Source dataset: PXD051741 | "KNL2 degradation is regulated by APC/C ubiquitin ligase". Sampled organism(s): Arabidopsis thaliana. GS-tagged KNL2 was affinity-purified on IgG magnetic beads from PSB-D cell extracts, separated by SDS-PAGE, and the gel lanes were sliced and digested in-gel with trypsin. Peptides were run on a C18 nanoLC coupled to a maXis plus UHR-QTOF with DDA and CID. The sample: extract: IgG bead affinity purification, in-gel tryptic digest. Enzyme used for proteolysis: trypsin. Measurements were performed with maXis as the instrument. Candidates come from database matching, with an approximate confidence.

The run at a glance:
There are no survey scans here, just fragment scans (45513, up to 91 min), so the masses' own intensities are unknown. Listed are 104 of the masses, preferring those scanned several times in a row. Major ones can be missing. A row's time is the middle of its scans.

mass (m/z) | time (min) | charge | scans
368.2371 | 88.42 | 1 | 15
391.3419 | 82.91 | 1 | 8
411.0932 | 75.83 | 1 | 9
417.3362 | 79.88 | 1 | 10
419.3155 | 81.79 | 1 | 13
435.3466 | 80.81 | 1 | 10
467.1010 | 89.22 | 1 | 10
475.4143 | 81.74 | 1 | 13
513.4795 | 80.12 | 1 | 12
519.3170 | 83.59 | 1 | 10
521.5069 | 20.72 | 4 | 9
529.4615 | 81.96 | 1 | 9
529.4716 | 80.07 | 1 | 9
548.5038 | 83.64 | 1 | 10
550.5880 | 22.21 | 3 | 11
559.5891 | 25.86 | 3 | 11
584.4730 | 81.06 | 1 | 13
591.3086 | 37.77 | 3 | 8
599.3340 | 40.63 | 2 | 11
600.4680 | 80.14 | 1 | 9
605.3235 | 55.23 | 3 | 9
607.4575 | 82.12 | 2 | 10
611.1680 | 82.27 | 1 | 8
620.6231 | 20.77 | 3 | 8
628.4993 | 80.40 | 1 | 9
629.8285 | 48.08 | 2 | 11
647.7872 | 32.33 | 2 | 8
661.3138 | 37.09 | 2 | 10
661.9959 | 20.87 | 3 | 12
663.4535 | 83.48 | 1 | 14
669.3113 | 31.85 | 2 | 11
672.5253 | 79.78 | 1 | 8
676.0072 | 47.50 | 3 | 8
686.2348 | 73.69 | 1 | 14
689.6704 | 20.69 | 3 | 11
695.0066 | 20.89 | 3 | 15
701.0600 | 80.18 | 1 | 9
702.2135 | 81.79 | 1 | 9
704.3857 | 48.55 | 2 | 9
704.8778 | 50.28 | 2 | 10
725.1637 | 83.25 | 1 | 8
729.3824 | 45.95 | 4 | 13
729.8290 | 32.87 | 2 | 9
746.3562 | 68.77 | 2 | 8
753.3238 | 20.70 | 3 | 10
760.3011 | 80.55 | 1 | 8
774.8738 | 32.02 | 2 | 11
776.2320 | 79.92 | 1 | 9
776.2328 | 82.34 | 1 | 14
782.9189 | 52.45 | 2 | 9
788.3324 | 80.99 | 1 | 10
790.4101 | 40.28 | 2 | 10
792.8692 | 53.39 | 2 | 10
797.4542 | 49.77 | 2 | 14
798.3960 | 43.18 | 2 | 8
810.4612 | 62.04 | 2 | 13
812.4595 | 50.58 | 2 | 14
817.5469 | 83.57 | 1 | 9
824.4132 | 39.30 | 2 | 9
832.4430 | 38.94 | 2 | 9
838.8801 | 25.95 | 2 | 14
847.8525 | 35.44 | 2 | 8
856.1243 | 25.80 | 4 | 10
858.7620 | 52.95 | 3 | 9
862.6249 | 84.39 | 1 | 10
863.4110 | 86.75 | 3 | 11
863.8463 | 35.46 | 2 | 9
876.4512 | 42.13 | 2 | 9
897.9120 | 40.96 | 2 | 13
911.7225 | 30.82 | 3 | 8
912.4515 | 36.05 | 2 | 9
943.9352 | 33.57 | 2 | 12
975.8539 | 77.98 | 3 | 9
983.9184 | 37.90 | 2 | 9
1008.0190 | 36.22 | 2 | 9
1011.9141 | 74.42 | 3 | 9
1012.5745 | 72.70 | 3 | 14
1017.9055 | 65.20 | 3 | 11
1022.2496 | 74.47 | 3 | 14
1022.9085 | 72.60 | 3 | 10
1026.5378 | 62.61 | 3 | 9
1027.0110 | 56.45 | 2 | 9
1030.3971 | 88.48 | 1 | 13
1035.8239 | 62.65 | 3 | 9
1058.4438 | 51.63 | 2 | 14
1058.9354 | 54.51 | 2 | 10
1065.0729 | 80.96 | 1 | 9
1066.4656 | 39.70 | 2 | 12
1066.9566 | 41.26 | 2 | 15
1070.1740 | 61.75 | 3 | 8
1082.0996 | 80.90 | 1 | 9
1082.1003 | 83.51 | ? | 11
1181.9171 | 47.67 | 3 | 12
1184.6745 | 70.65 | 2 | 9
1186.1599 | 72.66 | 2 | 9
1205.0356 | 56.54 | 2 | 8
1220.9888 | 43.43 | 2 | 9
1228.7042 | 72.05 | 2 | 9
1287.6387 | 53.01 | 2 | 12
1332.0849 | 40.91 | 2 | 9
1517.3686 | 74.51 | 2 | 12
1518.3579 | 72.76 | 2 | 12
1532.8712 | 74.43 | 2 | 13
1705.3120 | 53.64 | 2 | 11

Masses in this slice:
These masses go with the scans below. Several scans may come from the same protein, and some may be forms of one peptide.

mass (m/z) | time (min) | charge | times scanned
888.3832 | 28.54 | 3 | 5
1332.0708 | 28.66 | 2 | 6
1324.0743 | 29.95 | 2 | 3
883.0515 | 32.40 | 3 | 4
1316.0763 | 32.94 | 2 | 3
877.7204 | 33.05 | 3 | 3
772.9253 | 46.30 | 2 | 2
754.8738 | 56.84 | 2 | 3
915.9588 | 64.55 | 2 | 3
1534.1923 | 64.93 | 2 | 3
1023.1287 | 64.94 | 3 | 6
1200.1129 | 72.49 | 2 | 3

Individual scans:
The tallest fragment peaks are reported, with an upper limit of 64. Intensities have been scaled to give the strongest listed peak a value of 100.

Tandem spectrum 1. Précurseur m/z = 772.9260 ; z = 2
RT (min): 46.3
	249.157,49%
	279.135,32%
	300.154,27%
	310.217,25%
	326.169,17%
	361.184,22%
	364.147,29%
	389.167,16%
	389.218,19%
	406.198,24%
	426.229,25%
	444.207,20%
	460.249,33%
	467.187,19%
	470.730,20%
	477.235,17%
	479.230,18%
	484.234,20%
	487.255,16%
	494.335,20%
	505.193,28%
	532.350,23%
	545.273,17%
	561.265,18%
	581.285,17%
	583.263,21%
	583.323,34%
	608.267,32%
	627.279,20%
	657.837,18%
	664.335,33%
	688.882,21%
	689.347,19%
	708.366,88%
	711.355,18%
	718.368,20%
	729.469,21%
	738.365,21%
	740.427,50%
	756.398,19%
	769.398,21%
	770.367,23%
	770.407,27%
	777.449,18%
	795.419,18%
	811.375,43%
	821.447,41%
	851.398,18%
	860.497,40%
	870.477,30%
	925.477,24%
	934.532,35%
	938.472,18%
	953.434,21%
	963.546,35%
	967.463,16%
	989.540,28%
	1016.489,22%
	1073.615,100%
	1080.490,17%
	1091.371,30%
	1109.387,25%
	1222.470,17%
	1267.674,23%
Identified fragments: y6 = 729.47; y7 = 860.50; y10 = 1073.62; b3 = 300.15; b11 = 1016.49
Peptide call: GLETAGGVMTVLIQR (confidence 55%)
From: Heat shock 70 kDa protein 3 (HSP70-3, O65719), if the peptide is right

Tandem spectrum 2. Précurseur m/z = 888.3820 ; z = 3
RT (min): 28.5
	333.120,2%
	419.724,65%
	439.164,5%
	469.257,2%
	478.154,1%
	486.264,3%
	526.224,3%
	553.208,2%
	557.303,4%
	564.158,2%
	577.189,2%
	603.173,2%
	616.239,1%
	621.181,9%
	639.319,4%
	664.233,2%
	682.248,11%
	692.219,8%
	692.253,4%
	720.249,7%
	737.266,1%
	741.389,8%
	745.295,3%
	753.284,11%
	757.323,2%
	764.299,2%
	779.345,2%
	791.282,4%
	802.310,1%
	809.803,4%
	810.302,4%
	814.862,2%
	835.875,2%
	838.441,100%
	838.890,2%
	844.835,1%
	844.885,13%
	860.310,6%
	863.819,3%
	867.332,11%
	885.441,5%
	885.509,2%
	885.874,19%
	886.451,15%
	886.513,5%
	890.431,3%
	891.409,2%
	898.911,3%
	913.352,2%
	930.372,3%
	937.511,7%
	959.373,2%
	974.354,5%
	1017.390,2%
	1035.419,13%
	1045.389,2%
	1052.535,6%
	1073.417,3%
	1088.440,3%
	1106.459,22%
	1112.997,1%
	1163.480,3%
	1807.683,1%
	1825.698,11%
Identified fragments: y6 = 486.26; y7 = 557.30; y9 = 741.39; y10 = 838.44; y10(2+) = 419.72; y11 = 937.51; y11(2+) = 469.26; y12 = 1052.54; y17(2+) = 779.35; y18(2+) = 814.86; y20(2+) = 898.91; y26(2+) = 1113.00; b3 = 439.16; b5 = 553.21; b6 = 682.25; b7 = 753.28; b8 = 810.30; b9 = 867.33; b11 = 1035.42; b12 = 1106.46; b13 = 1163.48; b19 = 1825.70; b6-H2O = 664.23; b12-H2O = 1088.44; b19-H2O = 1807.68; internal AGGM(+15.99) = 333.12
Peptide call: M(+15.99)YQGGEAGGPAAGGM(+15.99)DEDVPPSAGGAGPK (confidence 99%)
From: Heat shock 70 kDa protein 3 (HSP70-3, O65719)

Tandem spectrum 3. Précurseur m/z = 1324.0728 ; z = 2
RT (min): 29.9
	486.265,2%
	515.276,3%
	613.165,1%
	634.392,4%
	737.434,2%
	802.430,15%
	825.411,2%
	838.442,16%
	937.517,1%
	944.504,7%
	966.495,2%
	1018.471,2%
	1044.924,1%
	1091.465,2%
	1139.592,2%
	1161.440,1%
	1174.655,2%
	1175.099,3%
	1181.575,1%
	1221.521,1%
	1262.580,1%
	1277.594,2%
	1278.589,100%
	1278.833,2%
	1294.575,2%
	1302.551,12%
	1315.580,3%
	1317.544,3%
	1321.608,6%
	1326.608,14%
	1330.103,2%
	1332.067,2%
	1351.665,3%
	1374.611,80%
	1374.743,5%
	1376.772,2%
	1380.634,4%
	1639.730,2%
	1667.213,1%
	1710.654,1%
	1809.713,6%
Identified fragments: y6 = 486.27; y10 = 838.44; y11 = 937.52; y13 = 1181.58; b18 = 1710.65; b19 = 1809.71; y14-H2O = 1278.59; parent-NH3(2+) = 1315.58
Peptide call: M(+15.99)YQGGEAGGPAAGGMDEDVPPSAGGAGPK (confidence 35%); alternatively MYQGGEAGGPAAGGM(+15.99)DEDVPPSAGGAGPK (confidence 25%)
From: Heat shock 70 kDa protein 3 (HSP70-3, O65719), if the peptide is right

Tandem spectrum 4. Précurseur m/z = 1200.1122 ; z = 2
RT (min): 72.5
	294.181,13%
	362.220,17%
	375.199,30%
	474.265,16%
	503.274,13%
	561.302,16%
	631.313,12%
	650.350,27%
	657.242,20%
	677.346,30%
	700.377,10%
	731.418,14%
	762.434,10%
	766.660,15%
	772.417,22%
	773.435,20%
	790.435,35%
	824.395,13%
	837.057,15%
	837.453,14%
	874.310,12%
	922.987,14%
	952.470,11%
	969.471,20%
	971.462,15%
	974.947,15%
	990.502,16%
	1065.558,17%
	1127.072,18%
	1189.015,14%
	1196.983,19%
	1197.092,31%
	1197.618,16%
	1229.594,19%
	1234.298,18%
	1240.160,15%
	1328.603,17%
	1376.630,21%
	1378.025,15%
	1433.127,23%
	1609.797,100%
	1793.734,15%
Identified fragments: y4 = 503.27; y5 = 650.35; y8 = 969.47; y11 = 1328.60; y14 = 1609.80; b6 = 677.35; b7 = 790.44; b7-H2O = 772.42; a7 = 762.43
Peptide call: ASILYELPLAEMVGDFFDQLK (confidence 90%)
From: Translation factor GUF1 homolog, chloroplastic (At5g08650, Q9FNM5)

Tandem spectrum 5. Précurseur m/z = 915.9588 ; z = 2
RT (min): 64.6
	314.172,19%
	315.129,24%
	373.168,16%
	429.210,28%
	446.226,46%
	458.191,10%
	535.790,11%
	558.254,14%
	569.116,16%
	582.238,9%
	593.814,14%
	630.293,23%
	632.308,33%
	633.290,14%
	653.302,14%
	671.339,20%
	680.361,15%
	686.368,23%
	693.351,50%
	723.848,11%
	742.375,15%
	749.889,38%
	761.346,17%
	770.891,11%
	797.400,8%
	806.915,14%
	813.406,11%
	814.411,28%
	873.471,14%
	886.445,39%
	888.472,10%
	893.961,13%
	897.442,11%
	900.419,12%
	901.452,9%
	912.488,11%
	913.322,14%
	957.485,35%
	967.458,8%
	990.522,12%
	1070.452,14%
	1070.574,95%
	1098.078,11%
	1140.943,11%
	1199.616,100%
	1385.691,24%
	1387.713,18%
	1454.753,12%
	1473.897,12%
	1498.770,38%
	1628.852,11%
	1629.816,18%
Identified fragments: y4 = 446.23; y5 = 632.31; y6 = 761.35; b6 = 686.37; b8 = 886.45; b9 = 957.49; b10 = 1070.57; b10(2+) = 535.79; b11 = 1199.62; b12 = 1385.69; b12(2+) = 693.35; b13 = 1498.77; b13(2+) = 749.89; b14(2+) = 814.41; y3-H2O = 315.13; b7-H2O = 797.40; internal IEA = 314.17; internal IEW = 429.21; internal EWLE = 558.25
Peptide call: KIEDSIEAAIEWLEAN (confidence 99%)
From: Heat shock 70 kDa protein 3 (HSP70-3, O65719)

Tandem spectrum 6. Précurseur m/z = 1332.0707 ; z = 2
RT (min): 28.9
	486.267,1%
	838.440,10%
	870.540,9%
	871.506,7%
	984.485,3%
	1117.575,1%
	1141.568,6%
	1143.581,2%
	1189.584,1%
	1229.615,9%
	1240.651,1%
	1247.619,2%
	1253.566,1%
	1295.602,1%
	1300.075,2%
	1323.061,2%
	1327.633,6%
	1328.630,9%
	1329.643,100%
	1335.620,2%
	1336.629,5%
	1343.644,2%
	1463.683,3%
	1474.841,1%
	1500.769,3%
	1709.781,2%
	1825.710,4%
Same neutral mass as scan 2, at another charge and at about the same time. The peaks in common include that scan's b19, y6 and y10.
Identified fragments: y6 = 486.27; y10 = 838.44; b19 = 1825.71; parent-CH4SO(2+) = 1300.08; parent-H2O(2+) = 1323.06
Peptide call: M(+15.99)YQGGEAGGPAAGGM(+15.99)DEDVPPSAGGAGPK (confidence 60%)
From: Heat shock 70 kDa protein 3 (HSP70-3, O65719), if the peptide is right

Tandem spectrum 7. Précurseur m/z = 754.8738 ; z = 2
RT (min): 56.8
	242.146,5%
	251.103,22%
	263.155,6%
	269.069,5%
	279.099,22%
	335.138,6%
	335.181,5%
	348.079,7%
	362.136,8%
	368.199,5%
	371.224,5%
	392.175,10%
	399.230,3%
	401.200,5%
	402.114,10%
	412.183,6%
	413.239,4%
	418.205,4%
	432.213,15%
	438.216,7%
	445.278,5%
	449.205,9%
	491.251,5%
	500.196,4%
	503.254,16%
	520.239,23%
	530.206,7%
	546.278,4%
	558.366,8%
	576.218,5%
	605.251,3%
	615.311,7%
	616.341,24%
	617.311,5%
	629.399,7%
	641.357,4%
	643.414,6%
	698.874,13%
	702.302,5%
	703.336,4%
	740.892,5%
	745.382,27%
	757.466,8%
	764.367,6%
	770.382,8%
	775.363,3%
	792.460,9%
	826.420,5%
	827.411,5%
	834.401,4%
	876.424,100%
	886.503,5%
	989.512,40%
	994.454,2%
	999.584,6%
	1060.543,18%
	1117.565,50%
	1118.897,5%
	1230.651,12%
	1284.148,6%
Identified fragments: y3 = 432.21; y4 = 503.25; y5 = 616.34; y6 = 745.38; y7 = 876.42; y8 = 989.51; y9 = 1060.54; y10 = 1117.57; y11 = 1230.65; b2 = 279.10; b3 = 392.18; b4 = 449.21; b5 = 520.24; b7 = 764.37; b6-H2O = 615.31; a2 = 251.10
Peptide call: DYIGALMELAQER (confidence 99%)
From: Translation factor GUF1 homolog, chloroplastic (At5g08650, Q9FNM5)

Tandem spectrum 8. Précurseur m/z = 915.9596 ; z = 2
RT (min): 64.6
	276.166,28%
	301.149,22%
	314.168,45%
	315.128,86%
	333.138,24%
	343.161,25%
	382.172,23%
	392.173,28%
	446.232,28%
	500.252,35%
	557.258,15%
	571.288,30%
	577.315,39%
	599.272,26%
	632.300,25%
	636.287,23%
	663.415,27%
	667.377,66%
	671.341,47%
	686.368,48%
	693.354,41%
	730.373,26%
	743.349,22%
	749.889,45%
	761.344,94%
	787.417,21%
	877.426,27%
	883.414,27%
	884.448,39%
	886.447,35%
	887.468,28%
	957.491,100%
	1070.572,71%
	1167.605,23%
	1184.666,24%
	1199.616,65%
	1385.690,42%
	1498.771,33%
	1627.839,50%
The same precursor as scan 5 and at about the same time. Recurring here: that scan's b10, b11, b12, b12(2+), b13, b13(2+), y5 and y6.
Identified fragments: y3 = 333.14; y5 = 632.30; y6 = 761.34; b6 = 686.37; b8 = 886.45; b9 = 957.49; b10 = 1070.57; b11 = 1199.62; b12 = 1385.69; b12(2+) = 693.35; b13 = 1498.77; b13(2+) = 749.89; b14 = 1627.84; y3-H2O = 315.13; internal IEA = 314.17; internal AIEW = 500.25
Peptide call: KIEDSIEAAIEWLEAN (confidence 99%)
From: Heat shock 70 kDa protein 3 (HSP70-3, O65719)

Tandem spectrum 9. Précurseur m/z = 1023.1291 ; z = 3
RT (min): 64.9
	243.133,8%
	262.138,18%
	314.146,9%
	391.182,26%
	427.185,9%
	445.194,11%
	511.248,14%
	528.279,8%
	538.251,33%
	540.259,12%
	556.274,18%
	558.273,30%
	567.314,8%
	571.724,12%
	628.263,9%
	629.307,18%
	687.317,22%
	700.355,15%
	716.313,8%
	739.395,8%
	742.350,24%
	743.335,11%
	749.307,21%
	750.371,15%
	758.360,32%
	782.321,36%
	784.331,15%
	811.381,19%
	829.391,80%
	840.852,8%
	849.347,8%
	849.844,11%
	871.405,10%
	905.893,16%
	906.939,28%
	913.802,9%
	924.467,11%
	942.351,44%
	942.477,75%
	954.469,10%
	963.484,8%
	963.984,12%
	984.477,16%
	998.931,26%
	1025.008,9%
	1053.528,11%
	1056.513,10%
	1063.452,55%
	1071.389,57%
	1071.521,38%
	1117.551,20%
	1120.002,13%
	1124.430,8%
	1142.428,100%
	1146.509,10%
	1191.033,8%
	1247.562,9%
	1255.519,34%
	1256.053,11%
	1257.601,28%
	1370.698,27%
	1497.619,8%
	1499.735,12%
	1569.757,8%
Identified fragments: y2 = 262.14; y3 = 391.18; y4 = 538.25; y6 = 782.32; y7 = 942.35; y8 = 1071.39; y9 = 1142.43; y9(2+) = 571.72; y10 = 1255.52; y10(2+) = 628.26; y12 = 1497.62; y12(2+) = 749.31; y14(2+) = 849.35; y15(2+) = 905.89; y16(2+) = 998.93; y17(2+) = 1063.45; y18(2+) = 1120.00; y20(2+) = 1191.03; b2 = 243.13; b4 = 445.19; b5 = 558.27; b6 = 687.32; b7 = 758.36; b8 = 829.39; b9 = 942.48; b10 = 1071.52; b11 = 1257.60; b12 = 1370.70; b13 = 1499.74; y9-H2O = 1124.43; y14-NH3(2+) = 840.85; y19-H2O(2+) = 1146.51; b4-H2O = 427.19; b5-H2O = 540.26; b8-H2O = 811.38; b9-H2O = 924.47; internal ANQ = 314.15; y14(2+) 13C = 849.84
Peptide call: IEDSIEAAIEWLEANQLAEC(+57.02)DEFEDK (confidence 99%)
From: Heat shock 70 kDa protein 3 (HSP70-3, O65719)

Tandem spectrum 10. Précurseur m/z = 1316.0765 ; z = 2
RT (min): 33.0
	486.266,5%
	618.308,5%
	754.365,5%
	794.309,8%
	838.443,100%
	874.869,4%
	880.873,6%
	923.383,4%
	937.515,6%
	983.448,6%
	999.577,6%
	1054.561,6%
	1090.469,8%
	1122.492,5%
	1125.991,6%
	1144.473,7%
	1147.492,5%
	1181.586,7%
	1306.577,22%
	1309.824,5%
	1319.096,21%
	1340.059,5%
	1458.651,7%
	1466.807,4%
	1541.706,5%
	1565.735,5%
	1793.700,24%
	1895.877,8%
Against scan 2, this peptide measures about 31.99 Da lighter. The peaks in common include that scan's y6, y10 and y11. Moved by the same mass: that scan's b19 to 1793.70.
Identified fragments: y6 = 486.27; y10 = 838.44; y11 = 937.52; y13 = 1181.59; y17 = 1541.71; y23(2+) = 983.45; b8 = 794.31; b12 = 1090.47; b13 = 1147.49; b19 = 1793.70
Peptide call: MYQGGEAGGPAAGGMDEDVPPSAGGAGPK (confidence 90%)
From: Heat shock 70 kDa protein 3 (HSP70-3, O65719)

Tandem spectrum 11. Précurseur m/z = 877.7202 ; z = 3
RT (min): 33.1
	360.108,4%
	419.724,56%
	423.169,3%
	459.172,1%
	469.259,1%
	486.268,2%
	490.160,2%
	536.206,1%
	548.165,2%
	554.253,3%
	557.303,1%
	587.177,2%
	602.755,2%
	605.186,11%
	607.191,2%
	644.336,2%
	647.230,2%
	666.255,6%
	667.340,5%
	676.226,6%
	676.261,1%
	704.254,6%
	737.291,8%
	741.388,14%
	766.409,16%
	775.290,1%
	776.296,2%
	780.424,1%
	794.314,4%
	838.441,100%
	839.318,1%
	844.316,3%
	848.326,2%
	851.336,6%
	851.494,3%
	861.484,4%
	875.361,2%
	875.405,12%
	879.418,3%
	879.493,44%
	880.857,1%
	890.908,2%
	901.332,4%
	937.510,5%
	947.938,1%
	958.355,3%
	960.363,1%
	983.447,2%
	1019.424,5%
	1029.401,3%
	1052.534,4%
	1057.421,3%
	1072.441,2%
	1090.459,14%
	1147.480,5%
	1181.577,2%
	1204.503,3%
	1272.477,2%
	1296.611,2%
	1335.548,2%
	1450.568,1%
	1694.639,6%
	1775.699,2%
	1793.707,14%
Same neutral mass as scan 10, in a different charge state and at about the same time. Shared peaks include scan 10's b12, b13, b19, y6, y10, y11, y13 and y23(2+).
Identified fragments: y6 = 486.27; y7 = 557.30; y8 = 644.34; y9 = 741.39; y10 = 838.44; y10(2+) = 419.72; y11 = 937.51; y11(2+) = 469.26; y12 = 1052.53; y13 = 1181.58; y14 = 1296.61; y20(2+) = 890.91; y22(2+) = 947.94; y23(2+) = 983.45; b3 = 423.17; b6 = 666.26; b7 = 737.29; b8 = 794.31; b9 = 851.34; b11 = 1019.42; b12 = 1090.46; b13 = 1147.48; b14 = 1204.50; b15 = 1335.55; b16 = 1450.57; b18 = 1694.64; b19 = 1793.71; b8-H2O = 776.30; b12-H2O = 1072.44; b19-H2O = 1775.70; internal DEDV = 459.17
Peptide call: MYQGGEAGGPAAGGMDEDVPPSAGGAGPK (confidence 99%)
From: Heat shock 70 kDa protein 3 (HSP70-3, O65719)

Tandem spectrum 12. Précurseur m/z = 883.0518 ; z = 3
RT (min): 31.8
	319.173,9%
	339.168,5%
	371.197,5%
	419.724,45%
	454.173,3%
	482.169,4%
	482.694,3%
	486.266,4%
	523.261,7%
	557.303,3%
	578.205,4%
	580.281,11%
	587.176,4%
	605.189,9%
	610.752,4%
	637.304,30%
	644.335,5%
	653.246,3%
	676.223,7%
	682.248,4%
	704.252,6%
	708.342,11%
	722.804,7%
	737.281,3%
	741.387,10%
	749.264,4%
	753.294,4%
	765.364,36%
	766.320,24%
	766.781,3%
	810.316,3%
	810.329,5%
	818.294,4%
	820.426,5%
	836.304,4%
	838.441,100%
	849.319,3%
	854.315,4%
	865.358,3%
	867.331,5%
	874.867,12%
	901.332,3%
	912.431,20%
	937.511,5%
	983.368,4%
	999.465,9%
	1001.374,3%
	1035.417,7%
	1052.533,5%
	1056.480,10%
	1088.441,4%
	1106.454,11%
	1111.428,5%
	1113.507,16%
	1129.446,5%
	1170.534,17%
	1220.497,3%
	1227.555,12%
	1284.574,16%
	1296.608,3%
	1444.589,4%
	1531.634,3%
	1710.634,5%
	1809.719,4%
Compared with scan 2, the neutral mass is about 15.99 Da lighter. Recurring here: scan 2's b12, y6, y7, y9, y10, y10(2+), y11 and y12.
Identified fragments: y6 = 486.27; y7 = 557.30; y8 = 644.34; y9 = 741.39; y9(2+) = 371.20; y10 = 838.44; y10(2+) = 419.72; y11 = 937.51; y12 = 1052.53; y14 = 1296.61; b6 = 682.25; b9 = 867.33; b11 = 1035.42; b12 = 1106.45; b14 = 1220.50; b18 = 1710.63; y10-H2O = 820.43; b9-H2O = 849.32; b12-H2O = 1088.44
Peptide call: M(+15.99)YQGGEAGGPAAGGMDEDVPPSAGGAGPK (confidence 99%)
From: Heat shock 70 kDa protein 3 (HSP70-3, O65719)

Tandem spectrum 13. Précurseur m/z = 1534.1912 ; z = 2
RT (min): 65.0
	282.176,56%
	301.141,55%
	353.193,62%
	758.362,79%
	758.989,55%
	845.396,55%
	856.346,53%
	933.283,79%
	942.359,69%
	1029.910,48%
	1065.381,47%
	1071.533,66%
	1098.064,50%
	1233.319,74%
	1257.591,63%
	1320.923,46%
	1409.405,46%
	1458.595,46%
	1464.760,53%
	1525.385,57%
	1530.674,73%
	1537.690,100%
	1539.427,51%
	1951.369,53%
Same neutral mass as scan 9, at another charge and at about the same time. The peaks in common include that scan's b7, b10, b11 and y7.
Identified fragments: y7 = 942.36; b7 = 758.36; b10 = 1071.53; b11 = 1257.59
Peptide call: IEDSIEAAIEWLEANQLAEC(+57.02)DEFEDK (confidence 60%)
From: Heat shock 70 kDa protein 3 (HSP70-3, O65719), if the peptide is right

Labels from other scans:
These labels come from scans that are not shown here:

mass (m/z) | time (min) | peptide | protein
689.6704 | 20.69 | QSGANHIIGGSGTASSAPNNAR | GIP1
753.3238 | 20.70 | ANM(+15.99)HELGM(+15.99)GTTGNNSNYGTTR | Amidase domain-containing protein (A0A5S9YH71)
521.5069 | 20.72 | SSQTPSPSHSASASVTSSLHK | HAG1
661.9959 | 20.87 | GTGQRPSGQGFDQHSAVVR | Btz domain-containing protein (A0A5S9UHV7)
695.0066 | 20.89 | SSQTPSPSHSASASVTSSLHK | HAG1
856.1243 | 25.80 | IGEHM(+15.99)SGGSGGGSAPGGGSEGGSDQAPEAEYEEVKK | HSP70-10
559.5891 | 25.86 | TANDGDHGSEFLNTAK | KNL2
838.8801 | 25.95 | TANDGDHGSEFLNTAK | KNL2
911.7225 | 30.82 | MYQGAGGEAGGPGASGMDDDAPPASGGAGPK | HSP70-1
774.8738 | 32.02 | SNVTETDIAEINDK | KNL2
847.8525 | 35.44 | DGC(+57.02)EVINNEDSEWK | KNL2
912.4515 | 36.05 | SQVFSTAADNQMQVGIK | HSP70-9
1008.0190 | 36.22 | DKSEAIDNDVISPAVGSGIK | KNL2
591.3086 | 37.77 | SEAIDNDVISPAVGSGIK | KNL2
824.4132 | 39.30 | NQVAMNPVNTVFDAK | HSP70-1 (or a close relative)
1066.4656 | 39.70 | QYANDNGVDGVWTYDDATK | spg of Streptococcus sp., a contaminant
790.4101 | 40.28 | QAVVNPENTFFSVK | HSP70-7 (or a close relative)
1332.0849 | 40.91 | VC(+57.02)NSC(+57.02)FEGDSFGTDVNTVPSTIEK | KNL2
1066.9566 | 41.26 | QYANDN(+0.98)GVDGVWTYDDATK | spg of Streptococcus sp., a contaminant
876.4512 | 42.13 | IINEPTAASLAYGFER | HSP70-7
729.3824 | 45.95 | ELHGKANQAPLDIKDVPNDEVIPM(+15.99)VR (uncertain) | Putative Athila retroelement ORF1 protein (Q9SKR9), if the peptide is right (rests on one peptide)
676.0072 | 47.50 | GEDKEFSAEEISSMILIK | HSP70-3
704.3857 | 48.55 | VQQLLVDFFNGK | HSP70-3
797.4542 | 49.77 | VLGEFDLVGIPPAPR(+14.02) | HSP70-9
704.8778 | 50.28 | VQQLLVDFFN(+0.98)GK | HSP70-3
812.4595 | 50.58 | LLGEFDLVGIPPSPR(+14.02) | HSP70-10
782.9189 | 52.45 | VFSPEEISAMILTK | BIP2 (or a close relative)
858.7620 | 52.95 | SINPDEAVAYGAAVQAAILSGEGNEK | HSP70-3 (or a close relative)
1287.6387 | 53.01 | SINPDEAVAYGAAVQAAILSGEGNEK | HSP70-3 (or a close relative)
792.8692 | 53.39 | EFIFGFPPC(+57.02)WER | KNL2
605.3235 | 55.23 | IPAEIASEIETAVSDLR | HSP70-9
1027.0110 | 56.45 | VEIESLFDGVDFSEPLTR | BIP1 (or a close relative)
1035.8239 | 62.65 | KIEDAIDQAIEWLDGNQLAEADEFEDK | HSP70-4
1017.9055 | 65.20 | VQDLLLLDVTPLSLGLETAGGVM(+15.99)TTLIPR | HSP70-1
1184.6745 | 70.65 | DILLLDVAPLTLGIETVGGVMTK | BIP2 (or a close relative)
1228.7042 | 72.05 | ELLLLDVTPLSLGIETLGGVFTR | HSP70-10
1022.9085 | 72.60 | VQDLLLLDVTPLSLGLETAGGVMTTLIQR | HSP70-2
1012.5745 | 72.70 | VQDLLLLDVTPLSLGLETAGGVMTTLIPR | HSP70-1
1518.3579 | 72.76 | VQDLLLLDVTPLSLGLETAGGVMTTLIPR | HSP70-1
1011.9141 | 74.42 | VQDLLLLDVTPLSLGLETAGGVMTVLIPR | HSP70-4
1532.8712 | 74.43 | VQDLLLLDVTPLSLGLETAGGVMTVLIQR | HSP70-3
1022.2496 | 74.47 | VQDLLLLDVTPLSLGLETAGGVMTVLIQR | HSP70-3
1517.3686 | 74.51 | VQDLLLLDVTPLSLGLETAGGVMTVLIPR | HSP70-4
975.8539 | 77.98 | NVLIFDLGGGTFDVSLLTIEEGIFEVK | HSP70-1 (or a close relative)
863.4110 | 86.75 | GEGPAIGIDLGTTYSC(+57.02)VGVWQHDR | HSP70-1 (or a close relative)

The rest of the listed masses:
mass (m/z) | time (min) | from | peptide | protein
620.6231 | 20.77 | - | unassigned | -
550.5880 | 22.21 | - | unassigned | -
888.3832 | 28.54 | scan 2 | M(+15.99)YQGGEAGGPAAGGM(+15.99)DEDVPPSAGGAGPK | HSP70-3
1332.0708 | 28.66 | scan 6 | M(+15.99)YQGGEAGGPAAGGM(+15.99)DEDVPPSAGGAGPK (uncertain) | HSP70-3, if the peptide is right
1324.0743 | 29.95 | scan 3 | M(+15.99)YQGGEAGGPAAGGMDEDVPPSAGGAGPK (only a guess) | HSP70-3, if the peptide is right
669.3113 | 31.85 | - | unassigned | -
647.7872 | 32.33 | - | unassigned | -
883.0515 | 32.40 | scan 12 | M(+15.99)YQGGEAGGPAAGGMDEDVPPSAGGAGPK | HSP70-3
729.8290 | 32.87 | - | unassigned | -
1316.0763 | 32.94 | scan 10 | MYQGGEAGGPAAGGMDEDVPPSAGGAGPK | HSP70-3
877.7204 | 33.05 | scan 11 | MYQGGEAGGPAAGGMDEDVPPSAGGAGPK | HSP70-3
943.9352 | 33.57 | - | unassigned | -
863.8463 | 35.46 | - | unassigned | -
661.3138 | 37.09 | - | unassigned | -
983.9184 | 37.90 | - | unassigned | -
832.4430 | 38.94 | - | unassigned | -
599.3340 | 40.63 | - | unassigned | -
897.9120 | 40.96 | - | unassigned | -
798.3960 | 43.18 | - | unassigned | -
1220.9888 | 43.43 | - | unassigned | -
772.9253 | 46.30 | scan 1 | GLETAGGVMTVLIQR (uncertain) | HSP70-3, if the peptide is right
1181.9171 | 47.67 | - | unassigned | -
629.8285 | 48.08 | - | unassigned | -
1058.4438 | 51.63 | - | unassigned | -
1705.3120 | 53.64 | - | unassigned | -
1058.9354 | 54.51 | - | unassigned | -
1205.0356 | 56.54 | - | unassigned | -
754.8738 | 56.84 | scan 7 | DYIGALMELAQER | At5g08650
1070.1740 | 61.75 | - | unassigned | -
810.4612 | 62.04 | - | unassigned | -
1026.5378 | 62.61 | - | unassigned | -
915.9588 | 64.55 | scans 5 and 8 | KIEDSIEAAIEWLEAN | HSP70-3
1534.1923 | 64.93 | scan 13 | IEDSIEAAIEWLEANQLAEC(+57.02)DEFEDK (uncertain) | HSP70-3, if the peptide is right
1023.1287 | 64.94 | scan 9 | IEDSIEAAIEWLEANQLAEC(+57.02)DEFEDK | HSP70-3
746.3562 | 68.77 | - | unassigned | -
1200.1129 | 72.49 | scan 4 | ASILYELPLAEMVGDFFDQLK | At5g08650
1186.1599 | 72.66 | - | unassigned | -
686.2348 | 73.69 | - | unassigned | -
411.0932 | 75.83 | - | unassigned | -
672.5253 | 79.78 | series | probably an ethoxylated polymer, one of a series with steps of C2H4O | -
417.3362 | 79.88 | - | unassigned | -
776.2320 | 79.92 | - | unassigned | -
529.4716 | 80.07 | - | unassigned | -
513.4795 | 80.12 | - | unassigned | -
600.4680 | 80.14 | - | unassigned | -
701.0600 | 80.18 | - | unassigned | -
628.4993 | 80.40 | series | probably an ethoxylated polymer, one of a series with steps of C2H4O | -
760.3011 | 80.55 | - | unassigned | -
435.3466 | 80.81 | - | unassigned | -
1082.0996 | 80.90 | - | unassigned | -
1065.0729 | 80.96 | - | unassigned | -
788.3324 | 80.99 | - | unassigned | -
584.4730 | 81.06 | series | probably an ethoxylated polymer, one of a series with steps of C2H4O | -
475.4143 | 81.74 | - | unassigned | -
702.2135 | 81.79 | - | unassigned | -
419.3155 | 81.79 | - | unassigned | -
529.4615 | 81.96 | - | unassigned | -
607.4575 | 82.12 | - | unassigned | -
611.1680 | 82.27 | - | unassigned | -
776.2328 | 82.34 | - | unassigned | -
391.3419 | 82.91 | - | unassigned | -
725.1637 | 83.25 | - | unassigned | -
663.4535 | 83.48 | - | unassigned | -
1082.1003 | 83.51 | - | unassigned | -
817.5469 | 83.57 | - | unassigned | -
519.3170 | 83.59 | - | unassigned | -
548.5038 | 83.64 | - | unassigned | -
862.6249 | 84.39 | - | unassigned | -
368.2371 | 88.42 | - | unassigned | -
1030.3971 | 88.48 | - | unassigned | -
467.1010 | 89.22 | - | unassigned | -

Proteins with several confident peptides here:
- Scans 2, 5, 8, 9, 10, 11 and 12: 3 peptides of Heat shock 70 kDa protein 3 (HSP70-3, O65719). These scans cover residues 575-601 and 616-644 of its 649 residues. Scans 1, 3, 6 and 13 may belong here too.
- Scans 4 and 7: 2 peptides of Translation factor GUF1 homolog, chloroplastic (At5g08650, Q9FNM5). These scans cover residues 494-506 and 521-541 of its 681 residues.